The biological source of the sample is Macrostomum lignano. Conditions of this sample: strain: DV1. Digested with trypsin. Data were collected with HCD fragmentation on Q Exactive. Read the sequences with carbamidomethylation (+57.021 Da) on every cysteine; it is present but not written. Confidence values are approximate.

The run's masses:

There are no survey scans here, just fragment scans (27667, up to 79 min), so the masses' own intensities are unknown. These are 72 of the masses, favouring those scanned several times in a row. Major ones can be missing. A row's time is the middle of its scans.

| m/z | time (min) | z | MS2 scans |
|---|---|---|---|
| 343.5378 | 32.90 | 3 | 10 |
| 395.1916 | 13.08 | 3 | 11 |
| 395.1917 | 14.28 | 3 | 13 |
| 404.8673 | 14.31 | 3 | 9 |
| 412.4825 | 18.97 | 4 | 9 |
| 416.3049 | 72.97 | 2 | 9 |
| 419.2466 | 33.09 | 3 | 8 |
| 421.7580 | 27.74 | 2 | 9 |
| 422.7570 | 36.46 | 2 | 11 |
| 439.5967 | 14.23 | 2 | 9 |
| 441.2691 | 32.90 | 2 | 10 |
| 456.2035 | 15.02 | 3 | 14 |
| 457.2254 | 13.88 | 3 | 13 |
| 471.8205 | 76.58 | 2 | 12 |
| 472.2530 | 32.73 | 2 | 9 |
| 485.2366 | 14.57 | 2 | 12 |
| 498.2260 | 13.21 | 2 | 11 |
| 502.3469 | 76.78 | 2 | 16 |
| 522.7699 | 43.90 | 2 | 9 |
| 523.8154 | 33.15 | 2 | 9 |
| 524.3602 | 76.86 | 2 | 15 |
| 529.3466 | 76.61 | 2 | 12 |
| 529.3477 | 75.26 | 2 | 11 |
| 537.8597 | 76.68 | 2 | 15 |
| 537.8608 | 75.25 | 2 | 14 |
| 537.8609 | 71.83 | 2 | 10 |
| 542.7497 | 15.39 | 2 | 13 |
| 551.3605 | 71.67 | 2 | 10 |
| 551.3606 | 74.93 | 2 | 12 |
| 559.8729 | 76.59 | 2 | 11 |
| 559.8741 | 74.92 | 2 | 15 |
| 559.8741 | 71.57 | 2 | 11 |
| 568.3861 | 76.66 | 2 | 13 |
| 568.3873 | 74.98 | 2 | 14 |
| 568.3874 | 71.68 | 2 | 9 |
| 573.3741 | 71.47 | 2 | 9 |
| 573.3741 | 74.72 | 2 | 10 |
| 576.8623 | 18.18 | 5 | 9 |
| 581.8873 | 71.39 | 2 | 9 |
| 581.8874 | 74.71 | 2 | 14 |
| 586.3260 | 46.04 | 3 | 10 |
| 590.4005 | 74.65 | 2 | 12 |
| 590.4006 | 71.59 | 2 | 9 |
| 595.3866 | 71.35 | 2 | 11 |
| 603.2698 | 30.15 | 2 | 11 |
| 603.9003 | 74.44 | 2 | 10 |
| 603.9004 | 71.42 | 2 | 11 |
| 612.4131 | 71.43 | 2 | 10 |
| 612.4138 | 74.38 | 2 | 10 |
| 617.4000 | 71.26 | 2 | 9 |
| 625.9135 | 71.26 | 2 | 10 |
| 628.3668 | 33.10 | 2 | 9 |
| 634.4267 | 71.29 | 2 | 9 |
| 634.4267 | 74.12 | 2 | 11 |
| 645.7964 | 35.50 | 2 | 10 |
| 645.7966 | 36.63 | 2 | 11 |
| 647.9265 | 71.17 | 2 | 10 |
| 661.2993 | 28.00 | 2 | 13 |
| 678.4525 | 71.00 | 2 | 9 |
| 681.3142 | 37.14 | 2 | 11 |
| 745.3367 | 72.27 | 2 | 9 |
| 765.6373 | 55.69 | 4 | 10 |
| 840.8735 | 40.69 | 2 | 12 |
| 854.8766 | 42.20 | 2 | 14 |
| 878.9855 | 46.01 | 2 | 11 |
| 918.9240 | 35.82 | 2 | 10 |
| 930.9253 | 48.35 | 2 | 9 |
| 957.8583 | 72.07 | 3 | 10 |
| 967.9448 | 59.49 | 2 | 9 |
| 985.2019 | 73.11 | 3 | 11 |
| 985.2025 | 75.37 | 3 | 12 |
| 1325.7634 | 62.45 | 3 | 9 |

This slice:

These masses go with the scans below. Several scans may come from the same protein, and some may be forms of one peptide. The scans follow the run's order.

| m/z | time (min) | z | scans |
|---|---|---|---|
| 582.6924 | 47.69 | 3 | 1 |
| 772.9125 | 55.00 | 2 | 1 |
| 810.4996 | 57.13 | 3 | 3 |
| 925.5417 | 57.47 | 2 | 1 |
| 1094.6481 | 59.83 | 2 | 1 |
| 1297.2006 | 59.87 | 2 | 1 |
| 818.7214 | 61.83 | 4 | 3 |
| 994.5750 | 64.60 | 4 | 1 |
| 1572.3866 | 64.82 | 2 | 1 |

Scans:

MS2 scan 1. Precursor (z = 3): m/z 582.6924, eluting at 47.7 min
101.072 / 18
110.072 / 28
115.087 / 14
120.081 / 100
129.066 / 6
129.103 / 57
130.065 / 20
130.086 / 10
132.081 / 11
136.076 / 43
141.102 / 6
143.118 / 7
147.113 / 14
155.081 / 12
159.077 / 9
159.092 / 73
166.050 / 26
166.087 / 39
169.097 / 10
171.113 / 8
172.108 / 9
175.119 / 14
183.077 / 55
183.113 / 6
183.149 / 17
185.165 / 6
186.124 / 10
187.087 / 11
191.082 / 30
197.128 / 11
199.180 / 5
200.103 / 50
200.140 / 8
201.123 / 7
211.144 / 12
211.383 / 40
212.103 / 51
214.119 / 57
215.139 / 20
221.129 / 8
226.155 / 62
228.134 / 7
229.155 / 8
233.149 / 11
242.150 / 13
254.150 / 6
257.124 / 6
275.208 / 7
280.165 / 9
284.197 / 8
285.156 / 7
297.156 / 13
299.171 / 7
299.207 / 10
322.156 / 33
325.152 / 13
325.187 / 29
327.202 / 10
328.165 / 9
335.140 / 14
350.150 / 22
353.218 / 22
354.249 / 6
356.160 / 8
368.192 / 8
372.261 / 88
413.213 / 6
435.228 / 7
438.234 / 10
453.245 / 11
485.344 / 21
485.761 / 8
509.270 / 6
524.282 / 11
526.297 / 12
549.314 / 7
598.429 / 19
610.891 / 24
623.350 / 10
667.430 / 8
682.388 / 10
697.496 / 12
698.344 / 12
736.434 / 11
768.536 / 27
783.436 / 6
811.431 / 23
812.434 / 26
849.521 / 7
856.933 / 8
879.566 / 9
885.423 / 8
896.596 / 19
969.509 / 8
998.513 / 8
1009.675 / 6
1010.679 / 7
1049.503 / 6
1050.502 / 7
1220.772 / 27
Peak labels: 147.11 is y1 | 275.21 is y2 | 372.26 is y3 | 485.34 is y4 | 598.43 is y5 | 697.50 is y6 | 768.54 is y7 | 896.60 is y8 | 1009.68 is y9 | 1220.77 is y11 | 610.89 is y11^2 | 667.43 is y12^2 | 200.10 is b2 | 257.12 is b3 | 413.21 is b5 | 526.30 is b6 | 623.35 is b7 | 129.10 is y1-H2O | 130.09 is y1-NH3 | 354.25 is y3-H2O | 879.57 is y8-NH3 | 183.08 is b2-NH3 | 509.27 is b6-NH3 | 172.11 is a2 | 214.12 is GGV internal | 284.20 is AVL internal | 299.17 is QAV internal | 325.19 is LPN internal | 327.20 is GGVL internal | 453.25 is PNIQ internal | 524.28 is PNIQA internal | 101.07 is Q immonium | 1010.68 is y9+i
Peptide call: AQGGVLPNIQAVLLPKK
Probability correct: 0.99
Not ruled out: -

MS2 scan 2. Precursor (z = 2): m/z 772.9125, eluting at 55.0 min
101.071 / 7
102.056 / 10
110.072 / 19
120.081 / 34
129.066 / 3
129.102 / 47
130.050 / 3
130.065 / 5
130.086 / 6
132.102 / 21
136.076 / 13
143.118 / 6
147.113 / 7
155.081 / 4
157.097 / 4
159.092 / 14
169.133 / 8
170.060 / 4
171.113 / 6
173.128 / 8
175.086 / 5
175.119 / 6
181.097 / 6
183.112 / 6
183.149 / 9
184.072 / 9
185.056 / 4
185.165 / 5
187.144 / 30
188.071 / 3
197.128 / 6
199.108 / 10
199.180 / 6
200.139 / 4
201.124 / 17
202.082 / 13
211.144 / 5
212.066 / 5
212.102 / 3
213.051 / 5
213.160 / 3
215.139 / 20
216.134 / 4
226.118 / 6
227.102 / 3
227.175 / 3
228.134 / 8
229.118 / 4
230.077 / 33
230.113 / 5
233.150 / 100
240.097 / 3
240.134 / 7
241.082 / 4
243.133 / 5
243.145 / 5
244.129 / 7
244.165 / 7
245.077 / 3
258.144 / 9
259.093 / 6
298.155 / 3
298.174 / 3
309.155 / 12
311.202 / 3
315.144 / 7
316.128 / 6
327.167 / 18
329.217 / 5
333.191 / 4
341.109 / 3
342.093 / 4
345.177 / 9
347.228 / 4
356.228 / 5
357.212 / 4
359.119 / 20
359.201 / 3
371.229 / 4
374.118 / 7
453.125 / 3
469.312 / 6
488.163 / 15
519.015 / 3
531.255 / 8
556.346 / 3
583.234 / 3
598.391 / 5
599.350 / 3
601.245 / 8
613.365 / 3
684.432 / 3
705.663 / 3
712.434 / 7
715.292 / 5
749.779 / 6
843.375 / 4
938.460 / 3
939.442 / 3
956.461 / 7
Peak labels: 132.10 is y1 | 233.15 is y2 | 230.08 is b2 | 359.12 is b3 | 488.16 is b4 | 601.25 is b5 | 715.29 is b6 | 956.46 is b8 | 215.14 is y2-H2O | 371.23 is y4-H2O | 684.43 is y7-H2O | 212.07 is b2-H2O | 213.05 is b2-NH3 | 341.11 is b3-H2O | 342.09 is b3-NH3 | 583.23 is b5-H2O | 938.46 is b8-H2O | 939.44 is b8-NH3 | 202.08 is a2 | 226.12 is SGV-H2O internal | 240.13 is LSG-H2O internal | 244.13 is SGV internal | 258.14 is LSG internal | 345.18 is SGVT internal | 356.23 is LNK internal | 357.21 is LSGV internal | 374.12 is DEE internal | 469.31 is LNKL internal | 102.06 is E immonium
Peptide call: NDEELNKLLSGVTI
Probability correct: 0.99
Not ruled out: -

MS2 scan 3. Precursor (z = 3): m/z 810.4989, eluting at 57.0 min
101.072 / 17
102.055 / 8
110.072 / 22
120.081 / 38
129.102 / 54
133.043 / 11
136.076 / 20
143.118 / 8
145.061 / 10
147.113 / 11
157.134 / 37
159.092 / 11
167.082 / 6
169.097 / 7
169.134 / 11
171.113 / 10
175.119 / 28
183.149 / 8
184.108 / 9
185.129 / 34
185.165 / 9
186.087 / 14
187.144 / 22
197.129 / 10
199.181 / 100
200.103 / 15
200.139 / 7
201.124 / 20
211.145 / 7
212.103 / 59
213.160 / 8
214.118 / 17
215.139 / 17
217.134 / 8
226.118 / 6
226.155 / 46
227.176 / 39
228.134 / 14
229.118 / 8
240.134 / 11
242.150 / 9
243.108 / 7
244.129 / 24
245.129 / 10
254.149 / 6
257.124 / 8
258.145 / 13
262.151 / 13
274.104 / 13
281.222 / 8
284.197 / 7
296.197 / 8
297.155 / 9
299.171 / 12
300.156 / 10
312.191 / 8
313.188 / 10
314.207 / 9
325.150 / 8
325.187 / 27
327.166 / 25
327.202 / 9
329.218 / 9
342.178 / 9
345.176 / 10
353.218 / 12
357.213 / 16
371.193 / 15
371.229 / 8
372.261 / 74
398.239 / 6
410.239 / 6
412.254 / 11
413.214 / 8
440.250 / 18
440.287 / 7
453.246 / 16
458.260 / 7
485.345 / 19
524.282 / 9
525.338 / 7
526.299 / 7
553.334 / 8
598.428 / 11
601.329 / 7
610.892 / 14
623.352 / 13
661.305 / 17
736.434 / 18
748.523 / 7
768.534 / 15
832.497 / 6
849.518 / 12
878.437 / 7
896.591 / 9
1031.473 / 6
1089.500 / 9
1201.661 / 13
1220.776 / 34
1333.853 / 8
Compared with scan 1, this peptide measures about 683.42 Da heavier. Recurring here: that scan's y1, y3, y4, y5, y7, y8, y11 and y11^2.
Peak labels: 147.11 is y1 | 372.26 is y3 | 485.35 is y4 | 598.43 is y5 | 768.53 is y7 | 896.59 is y8 | 1220.78 is y11 | 610.89 is y11^2 | 1333.85 is y12 | 227.18 is b2 | 314.21 is b3 | 371.23 is b4 | 129.10 is y1-H2O | 440.29 is y8-NH3^2 | 296.20 is b3-H2O | 353.22 is b4-H2O | 553.33 is b6-H2O | 199.18 is a2 | 214.12 is GGV internal | 226.12 is SGV-H2O internal | 240.13 is LSG-H2O internal | 243.11 is QGG internal | 244.13 is SGV internal | 257.12 is AQG internal | 258.15 is LSG internal | 284.20 is AVL internal | 299.17 is QAV internal | 313.19 is IAQ internal | 325.19 is LPN internal | 327.20 is GGVL internal | 342.18 is QGGV internal | 345.18 is SGVT internal | 357.21 is LSGV internal | 412.25 is IQAV internal | 453.25 is PNIQ internal | 524.28 is PNIQA internal | 623.35 is PNIQAV internal | 101.07 is Q immonium
Peptide call: LLSGVTIAQGGVLPNIQAVLLPKK
Probability correct: 0.90
Not ruled out: -

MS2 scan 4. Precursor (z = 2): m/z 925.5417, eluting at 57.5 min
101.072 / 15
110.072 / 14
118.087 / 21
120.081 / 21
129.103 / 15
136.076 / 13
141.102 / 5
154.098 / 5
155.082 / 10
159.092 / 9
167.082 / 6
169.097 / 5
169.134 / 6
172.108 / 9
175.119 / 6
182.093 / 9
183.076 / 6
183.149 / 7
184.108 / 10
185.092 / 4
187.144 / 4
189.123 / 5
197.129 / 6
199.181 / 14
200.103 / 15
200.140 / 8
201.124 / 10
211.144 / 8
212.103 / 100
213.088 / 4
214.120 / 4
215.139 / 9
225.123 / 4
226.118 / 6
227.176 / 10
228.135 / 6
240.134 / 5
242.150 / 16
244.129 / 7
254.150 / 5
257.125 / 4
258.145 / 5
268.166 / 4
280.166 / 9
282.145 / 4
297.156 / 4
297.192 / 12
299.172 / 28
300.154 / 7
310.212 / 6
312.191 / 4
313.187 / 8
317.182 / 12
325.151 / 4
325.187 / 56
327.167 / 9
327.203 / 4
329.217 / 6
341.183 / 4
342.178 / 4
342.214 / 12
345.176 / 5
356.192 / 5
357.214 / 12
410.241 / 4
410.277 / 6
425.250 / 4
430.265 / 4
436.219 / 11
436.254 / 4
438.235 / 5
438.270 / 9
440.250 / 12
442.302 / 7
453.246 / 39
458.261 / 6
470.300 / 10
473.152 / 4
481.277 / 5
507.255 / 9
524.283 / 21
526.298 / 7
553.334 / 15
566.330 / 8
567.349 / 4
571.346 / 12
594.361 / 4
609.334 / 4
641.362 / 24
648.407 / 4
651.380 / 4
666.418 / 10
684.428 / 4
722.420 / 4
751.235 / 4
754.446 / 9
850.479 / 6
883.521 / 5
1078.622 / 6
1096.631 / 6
Compared with scan 3, the neutral mass is about 579.41 Da lighter. Recurring here: that scan's b2. Shifted by that mass: that scan's y7 to 189.12 (y2 here), y8 to 317.18 (y3 here), y11 to 641.36 (y6 here), y12 to 754.45 (y7 here).
Peak labels: 118.09 is y1 | 189.12 is y2 | 317.18 is y3 | 430.27 is y4 | 641.36 is y6 | 754.45 is y7 | 227.18 is b2 | 470.30 is b5 | 571.35 is b6 | 684.43 is b7 | 883.52 is b9 | 1096.63 is b12 | 299.17 is y3-H2O | 300.15 is y3-NH3 | 553.33 is b6-H2O | 666.42 is b7-H2O | 1078.62 is b12-H2O | 199.18 is a2 | 442.30 is a5 | 101.07 is Q immonium
Peptide call: LLSGVTIAQGGVLPNIQAV
Probability correct: 0.99
Not ruled out: -

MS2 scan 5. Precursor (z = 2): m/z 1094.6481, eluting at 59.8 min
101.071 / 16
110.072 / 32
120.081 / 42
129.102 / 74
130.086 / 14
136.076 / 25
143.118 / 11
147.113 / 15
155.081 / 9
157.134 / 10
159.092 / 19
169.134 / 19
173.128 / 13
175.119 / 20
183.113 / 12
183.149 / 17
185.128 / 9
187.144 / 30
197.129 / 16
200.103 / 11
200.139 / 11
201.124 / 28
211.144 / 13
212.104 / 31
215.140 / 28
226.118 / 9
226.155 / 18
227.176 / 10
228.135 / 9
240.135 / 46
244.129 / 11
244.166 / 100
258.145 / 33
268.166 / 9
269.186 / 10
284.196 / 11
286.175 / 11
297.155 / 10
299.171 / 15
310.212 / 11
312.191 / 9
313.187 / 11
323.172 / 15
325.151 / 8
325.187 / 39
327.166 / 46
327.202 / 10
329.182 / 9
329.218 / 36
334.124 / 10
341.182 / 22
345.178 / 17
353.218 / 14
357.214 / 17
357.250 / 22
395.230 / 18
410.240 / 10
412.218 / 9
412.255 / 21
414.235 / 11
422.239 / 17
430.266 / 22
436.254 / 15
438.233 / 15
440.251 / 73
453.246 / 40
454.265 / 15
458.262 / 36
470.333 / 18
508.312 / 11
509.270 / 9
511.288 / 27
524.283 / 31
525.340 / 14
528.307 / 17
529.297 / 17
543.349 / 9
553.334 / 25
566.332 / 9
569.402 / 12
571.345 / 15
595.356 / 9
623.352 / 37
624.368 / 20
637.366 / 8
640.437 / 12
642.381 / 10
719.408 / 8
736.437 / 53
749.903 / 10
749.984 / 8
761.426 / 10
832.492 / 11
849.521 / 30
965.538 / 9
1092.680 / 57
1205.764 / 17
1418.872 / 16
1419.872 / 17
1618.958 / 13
Peak labels: 147.11 is y1 | 244.17 is y2 | 357.25 is y3 | 470.33 is y4 | 569.40 is y5 | 640.44 is y6 | 1092.68 is y10 | 1205.76 is y11 | 1418.87 is y14 | 201.12 is b2 | 258.15 is b3 | 357.21 is b4 | 458.26 is b5 | 571.35 is b6 | 642.38 is b7 | 129.10 is y1-H2O | 130.09 is y1-NH3 | 226.16 is y2-H2O | 183.11 is b2-H2O | 240.14 is b3-H2O | 440.25 is b5-H2O | 553.33 is b6-H2O | 624.37 is b7-H2O | 965.54 is b11-H2O | 173.13 is a2 | 329.22 is a4 | 430.27 is a5 | 543.35 is a6 | 226.12 is SGV-H2O internal | 244.13 is SGV internal | 268.17 is TIA-H2O internal | 284.20 is AVL internal | 286.18 is TIA internal | 299.17 is QAV internal | 310.21 is VLP internal | 313.19 is IAQ internal | 325.19 is LPN internal | 327.20 is GGVL internal | 345.18 is SGVT internal | 412.26 is IQAV internal | 414.24 is TIAQ internal | 453.25 is PNIQ internal | 524.28 is PNIQA internal | 623.35 is PNIQAV internal | 101.07 is Q immonium | 1419.87 is y14+i
Peptide call: LSGVTIAQGGVLPNIQAVLLPK
Probability correct: 0.90
Not ruled out: -

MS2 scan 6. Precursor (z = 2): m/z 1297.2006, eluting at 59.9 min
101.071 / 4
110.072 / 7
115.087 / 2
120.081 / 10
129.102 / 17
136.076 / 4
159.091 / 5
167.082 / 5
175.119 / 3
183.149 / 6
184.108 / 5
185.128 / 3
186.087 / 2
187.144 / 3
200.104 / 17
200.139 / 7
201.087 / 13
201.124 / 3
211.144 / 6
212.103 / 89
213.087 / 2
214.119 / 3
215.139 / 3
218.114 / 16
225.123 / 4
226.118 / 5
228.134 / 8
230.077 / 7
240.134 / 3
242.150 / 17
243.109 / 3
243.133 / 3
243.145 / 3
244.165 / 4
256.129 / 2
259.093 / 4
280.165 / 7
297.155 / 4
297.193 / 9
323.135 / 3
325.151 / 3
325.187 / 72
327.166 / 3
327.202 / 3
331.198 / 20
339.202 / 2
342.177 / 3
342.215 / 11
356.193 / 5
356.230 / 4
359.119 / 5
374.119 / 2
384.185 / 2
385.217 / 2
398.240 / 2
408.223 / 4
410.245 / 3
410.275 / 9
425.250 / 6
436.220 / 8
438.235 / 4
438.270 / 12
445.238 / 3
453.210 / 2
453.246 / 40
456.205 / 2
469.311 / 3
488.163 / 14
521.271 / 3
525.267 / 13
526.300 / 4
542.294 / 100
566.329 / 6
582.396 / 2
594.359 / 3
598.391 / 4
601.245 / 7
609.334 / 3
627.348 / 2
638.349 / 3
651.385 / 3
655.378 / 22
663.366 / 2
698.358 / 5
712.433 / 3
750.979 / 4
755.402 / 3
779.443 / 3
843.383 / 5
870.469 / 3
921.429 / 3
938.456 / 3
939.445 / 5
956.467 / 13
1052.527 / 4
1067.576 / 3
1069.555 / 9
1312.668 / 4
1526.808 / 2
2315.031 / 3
Relative to scan 2, the neutral mass is about 1048.58 Da heavier. The peaks in common include scan 2's b2, b3, b4, b5 and b8.
Peak labels: 218.11 is y2 | 331.20 is y3 | 445.24 is y4 | 542.29 is y5 | 655.38 is y6 | 1067.58 is y11 | 230.08 is b2 | 359.12 is b3 | 488.16 is b4 | 601.25 is b5 | 843.38 is b7 | 956.47 is b8 | 1069.56 is b9 | 1312.67 is b12 | 1526.81 is b14 | 200.10 is y2-H2O | 201.09 is y2-NH3 | 525.27 is y5-NH3 | 638.35 is y6-NH3 | 938.46 is b8-H2O | 939.45 is b8-NH3 | 1052.53 is b9-NH3 | 698.36 is b13-H2O^2 | 755.40 is b14-NH3^2 | 214.12 is GGV internal | 243.11 is QGG internal | 325.19 is LPN internal | 327.20 is GGVL internal | 342.18 is QGGV internal | 356.19 is NIQ internal | 356.23 is LNK internal | 374.12 is DEE internal | 438.27 is LPNI internal | 453.25 is PNIQ internal | 469.31 is LNKL internal | 101.07 is Q immonium
Peptide call: NDEELNKLLSGVTIAQGGVLPNIQA
Probability correct: 0.99
Not ruled out: -

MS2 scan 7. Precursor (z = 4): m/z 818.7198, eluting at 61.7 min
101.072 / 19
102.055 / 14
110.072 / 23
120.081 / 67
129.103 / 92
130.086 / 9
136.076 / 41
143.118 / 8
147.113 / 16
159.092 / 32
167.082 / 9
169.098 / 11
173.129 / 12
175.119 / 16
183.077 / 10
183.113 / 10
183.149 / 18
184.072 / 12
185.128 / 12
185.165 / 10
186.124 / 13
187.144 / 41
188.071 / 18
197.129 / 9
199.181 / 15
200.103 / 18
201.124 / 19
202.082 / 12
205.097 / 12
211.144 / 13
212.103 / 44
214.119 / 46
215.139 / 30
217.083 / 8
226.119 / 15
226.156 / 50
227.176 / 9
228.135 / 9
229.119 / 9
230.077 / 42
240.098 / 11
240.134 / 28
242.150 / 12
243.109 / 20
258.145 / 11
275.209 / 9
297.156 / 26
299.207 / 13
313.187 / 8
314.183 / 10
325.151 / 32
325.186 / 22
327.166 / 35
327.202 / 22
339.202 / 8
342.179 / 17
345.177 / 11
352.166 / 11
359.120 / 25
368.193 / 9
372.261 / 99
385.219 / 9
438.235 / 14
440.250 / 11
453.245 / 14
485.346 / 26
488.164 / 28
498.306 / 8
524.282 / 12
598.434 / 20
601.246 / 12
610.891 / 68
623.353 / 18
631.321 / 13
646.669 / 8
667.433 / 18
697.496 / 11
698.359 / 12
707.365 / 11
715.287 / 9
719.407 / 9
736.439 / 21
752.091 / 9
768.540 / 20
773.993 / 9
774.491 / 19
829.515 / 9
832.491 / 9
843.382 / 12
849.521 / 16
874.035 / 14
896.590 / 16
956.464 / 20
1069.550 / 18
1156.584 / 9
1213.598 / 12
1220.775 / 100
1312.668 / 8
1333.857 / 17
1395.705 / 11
Against scan 6, this peptide measures about 678.46 Da heavier. The peaks in common include scan 6's b2, b3, b4, b5, b7, b8, b9 and b12. Moved by the same mass: scan 6's y2 to 896.59 (y8 here), y5 to 1220.78 (y11 here), y6 to 1333.86 (y12 here).
Peak labels: 147.11 is y1 | 275.21 is y2 | 372.26 is y3 | 485.35 is y4 | 598.43 is y5 | 697.50 is y6 | 768.54 is y7 | 896.59 is y8 | 1220.78 is y11 | 610.89 is y11^2 | 1333.86 is y12 | 667.43 is y12^2 | 773.99 is y15^2 | 230.08 is b2 | 359.12 is b3 | 488.16 is b4 | 601.25 is b5 | 715.29 is b6 | 843.38 is b7 | 956.46 is b8 | 1069.55 is b9 | 1156.58 is b10 | 1213.60 is b11 | 1312.67 is b12 | 707.37 is b13^2 | 129.10 is y1-H2O | 130.09 is y1-NH3 | 1395.71 is b13-H2O | 698.36 is b13-H2O^2 | 202.08 is a2 | 214.12 is GGV internal | 240.13 is LSG-H2O internal | 243.11 is QGG internal | 258.15 is LSG internal | 313.19 is IAQ internal | 325.19 is LPN internal | 327.20 is GGVL internal | 342.18 is QGGV internal | 345.18 is SGVT internal | 453.25 is PNIQ internal | 524.28 is PNIQA internal | 623.35 is PNIQAV internal | 101.07 is Q immonium | 102.06 is E immonium
Peptide call: NDEELNKLLSGVTIAQGGVLPNIQAVLLPKK
Probability correct: 0.99
Not ruled out: -

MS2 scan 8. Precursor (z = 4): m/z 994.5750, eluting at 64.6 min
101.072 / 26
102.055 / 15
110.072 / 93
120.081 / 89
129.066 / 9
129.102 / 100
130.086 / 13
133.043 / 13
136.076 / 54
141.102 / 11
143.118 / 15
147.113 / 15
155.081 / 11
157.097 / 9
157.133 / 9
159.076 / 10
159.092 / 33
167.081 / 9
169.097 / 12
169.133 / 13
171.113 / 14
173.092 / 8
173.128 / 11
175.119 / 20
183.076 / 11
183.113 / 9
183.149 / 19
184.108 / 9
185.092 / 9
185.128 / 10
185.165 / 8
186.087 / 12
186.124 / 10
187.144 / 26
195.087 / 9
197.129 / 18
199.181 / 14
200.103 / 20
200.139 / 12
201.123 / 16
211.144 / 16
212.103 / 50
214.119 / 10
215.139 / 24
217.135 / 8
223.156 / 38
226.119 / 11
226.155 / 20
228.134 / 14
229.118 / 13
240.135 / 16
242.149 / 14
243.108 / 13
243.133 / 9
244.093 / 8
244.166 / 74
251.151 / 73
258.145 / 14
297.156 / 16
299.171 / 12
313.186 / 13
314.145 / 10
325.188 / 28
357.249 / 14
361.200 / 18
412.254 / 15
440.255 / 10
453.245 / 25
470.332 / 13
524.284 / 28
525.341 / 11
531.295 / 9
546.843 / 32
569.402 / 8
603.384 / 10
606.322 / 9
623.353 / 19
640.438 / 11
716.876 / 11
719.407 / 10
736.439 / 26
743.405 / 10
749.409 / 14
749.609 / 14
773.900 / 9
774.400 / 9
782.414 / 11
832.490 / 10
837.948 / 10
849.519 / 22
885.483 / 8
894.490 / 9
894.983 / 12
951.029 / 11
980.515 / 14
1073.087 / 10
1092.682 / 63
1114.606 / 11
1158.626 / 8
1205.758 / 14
Relative to scan 5, this peptide measures about 1786.99 Da heavier. Recurring here: that scan's y1, y2, y3, y4, y5, y6, y10 and y11.
Peak labels: 147.11 is y1 | 244.17 is y2 | 357.25 is y3 | 470.33 is y4 | 569.40 is y5 | 640.44 is y6 | 1092.68 is y10 | 546.84 is y10^2 | 1205.76 is y11 | 603.38 is y11^2 | 251.15 is b2 | 531.30 is b9^2 | 716.88 is b12^2 | 773.90 is b13^2 | 837.95 is b14^2 | 894.49 is b15^2 | 951.03 is b16^2 | 129.10 is y1-H2O | 130.09 is y1-NH3 | 226.16 is y2-H2O | 361.20 is b3-H2O | 885.48 is b15-H2O^2 | 1114.61 is b20-NH3^2 | 223.16 is a2 | 214.12 is GGV internal | 240.14 is LSG-H2O internal | 243.11 is QGG internal | 258.15 is LSG internal | 299.17 is QAV internal | 313.19 is QLA internal | 314.15 is AQGG internal | 325.19 is LPN internal | 412.25 is IQAV internal | 453.25 is PNIQ internal | 524.28 is PNIQA internal | 623.35 is PNIQAV internal | 101.07 is Q immonium | 102.06 is E immonium | 110.07 is H immonium | 774.40 is b13^2+i
Peptide call: HLQLAIRNDEELNKLLSGVTIAQGGVLPNIQAVLLPK
Probability correct: 0.90
Not ruled out: -

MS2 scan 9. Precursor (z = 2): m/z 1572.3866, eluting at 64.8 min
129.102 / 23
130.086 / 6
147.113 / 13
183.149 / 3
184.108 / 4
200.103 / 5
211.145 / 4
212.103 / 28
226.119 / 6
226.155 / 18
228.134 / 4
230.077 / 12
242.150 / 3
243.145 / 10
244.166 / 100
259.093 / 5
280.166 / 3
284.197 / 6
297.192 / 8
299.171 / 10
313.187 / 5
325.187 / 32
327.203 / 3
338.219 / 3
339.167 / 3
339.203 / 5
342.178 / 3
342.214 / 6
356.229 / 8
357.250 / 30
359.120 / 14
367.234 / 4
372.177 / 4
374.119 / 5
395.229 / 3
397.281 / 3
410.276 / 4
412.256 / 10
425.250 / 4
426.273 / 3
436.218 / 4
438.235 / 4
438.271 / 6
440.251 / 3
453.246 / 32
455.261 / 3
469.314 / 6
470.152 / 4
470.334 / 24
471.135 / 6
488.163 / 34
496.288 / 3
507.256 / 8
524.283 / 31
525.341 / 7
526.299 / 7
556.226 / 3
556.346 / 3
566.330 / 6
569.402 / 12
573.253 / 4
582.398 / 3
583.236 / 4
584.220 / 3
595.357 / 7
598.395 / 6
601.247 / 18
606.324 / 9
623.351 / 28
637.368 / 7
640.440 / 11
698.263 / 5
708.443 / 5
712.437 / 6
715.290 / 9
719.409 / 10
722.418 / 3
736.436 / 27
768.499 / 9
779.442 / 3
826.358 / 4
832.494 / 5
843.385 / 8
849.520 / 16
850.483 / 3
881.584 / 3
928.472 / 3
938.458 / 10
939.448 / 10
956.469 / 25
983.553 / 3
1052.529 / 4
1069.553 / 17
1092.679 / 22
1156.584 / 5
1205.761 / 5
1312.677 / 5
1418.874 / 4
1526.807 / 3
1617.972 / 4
Relative to scan 7, the neutral mass is about 128.09 Da lighter. Recurring here: scan 7's b5, b6, b7, b8, b9, b10, b12 and y1. Moved by the same mass: scan 7's y3 to 244.17 (y2 here), y4 to 357.25 (y3 here), y5 to 470.33 (y4 here), y6 to 569.40 (y5 here), y7 to 640.44 (y6 here).
Peak labels: 147.11 is y1 | 244.17 is y2 | 357.25 is y3 | 470.33 is y4 | 569.40 is y5 | 640.44 is y6 | 768.50 is y7 | 881.58 is y8 | 1092.68 is y10 | 1205.76 is y11 | 1418.87 is y14 | 1617.97 is y16 | 230.08 is b2 | 359.12 is b3 | 488.16 is b4 | 601.25 is b5 | 715.29 is b6 | 843.39 is b7 | 956.47 is b8 | 1069.55 is b9 | 1156.58 is b10 | 1312.68 is b12 | 1526.81 is b14 | 129.10 is y1-H2O | 130.09 is y1-NH3 | 226.16 is y2-H2O | 470.15 is b4-H2O | 471.14 is b4-NH3 | 583.24 is b5-H2O | 584.22 is b5-NH3 | 698.26 is b6-NH3 | 826.36 is b7-NH3 | 938.46 is b8-H2O | 939.45 is b8-NH3 | 1052.53 is b9-NH3 | 573.25 is a5 | 928.47 is a8 | 183.15 is LP-CO internal | 184.11 is PN-CO internal | 200.10 is AQ internal | 211.15 is LP internal | 212.10 is PN internal | 228.13 is LN internal | 242.15 is IQ internal | 243.15 is NK internal | 259.09 is EE internal | 284.20 is AVL internal | 299.17 is QAV internal | 313.19 is IAQ internal | 325.19 is LPN internal | 327.20 is GGVL internal | 342.18 is QGGV internal | 356.23 is LNK internal | 367.23 is GVLP internal | 372.18 is EEL internal | 374.12 is DEE internal | 397.28 is AVLL internal | 412.26 is IQAV internal | 438.27 is LPNI internal | 453.25 is PNIQ internal | 469.31 is LNKL internal | 524.28 is PNIQA internal | 623.35 is PNIQAV internal
Peptide call: NDEELNKLLSGVTIAQGGVLPNIQAVLLPK
Probability correct: 0.99
Not ruled out: -

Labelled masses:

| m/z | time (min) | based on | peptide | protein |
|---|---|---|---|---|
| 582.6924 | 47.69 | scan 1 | AQGGVLPNIQAVLLPKK | Histone H2A (A0A267EPL1) |
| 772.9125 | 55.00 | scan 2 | NDEELNKLLSGVTI | Histone H2A (A0A267EPL1) |
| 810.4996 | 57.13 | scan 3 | LLSGVTIAQGGVLPNIQAVLLPKK | Histone H2A (A0A267EPL1) |
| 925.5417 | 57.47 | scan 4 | LLSGVTIAQGGVLPNIQAV | Histone H2A (A0A267EPL1) |
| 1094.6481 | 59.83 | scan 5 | LSGVTIAQGGVLPNIQAVLLPK | Histone H2A (A0A267EPL1) |
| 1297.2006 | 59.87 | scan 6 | NDEELNKLLSGVTIAQGGVLPNIQA | Histone H2A (A0A267EPL1) |
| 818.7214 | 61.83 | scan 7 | NDEELNKLLSGVTIAQGGVLPNIQAVLLPKK | Histone H2A (A0A267EPL1) |
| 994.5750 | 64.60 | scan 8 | HLQLAIRNDEELNKLLSGVTIAQGGVLPNIQAVLLPK | Histone H2A (A0A267EPL1) |
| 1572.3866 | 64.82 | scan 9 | NDEELNKLLSGVTIAQGGVLPNIQAVLLPK | Histone H2A (A0A267EPL1) |

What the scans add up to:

- Scans 1, 2, 3, 4, 5, 6, 7, 8 and 9: 9 peptides of Histone H2A (BOX15_Mlig006486g1, A0A267EPL1). These scans cover residues 100-137 of its 144 residues.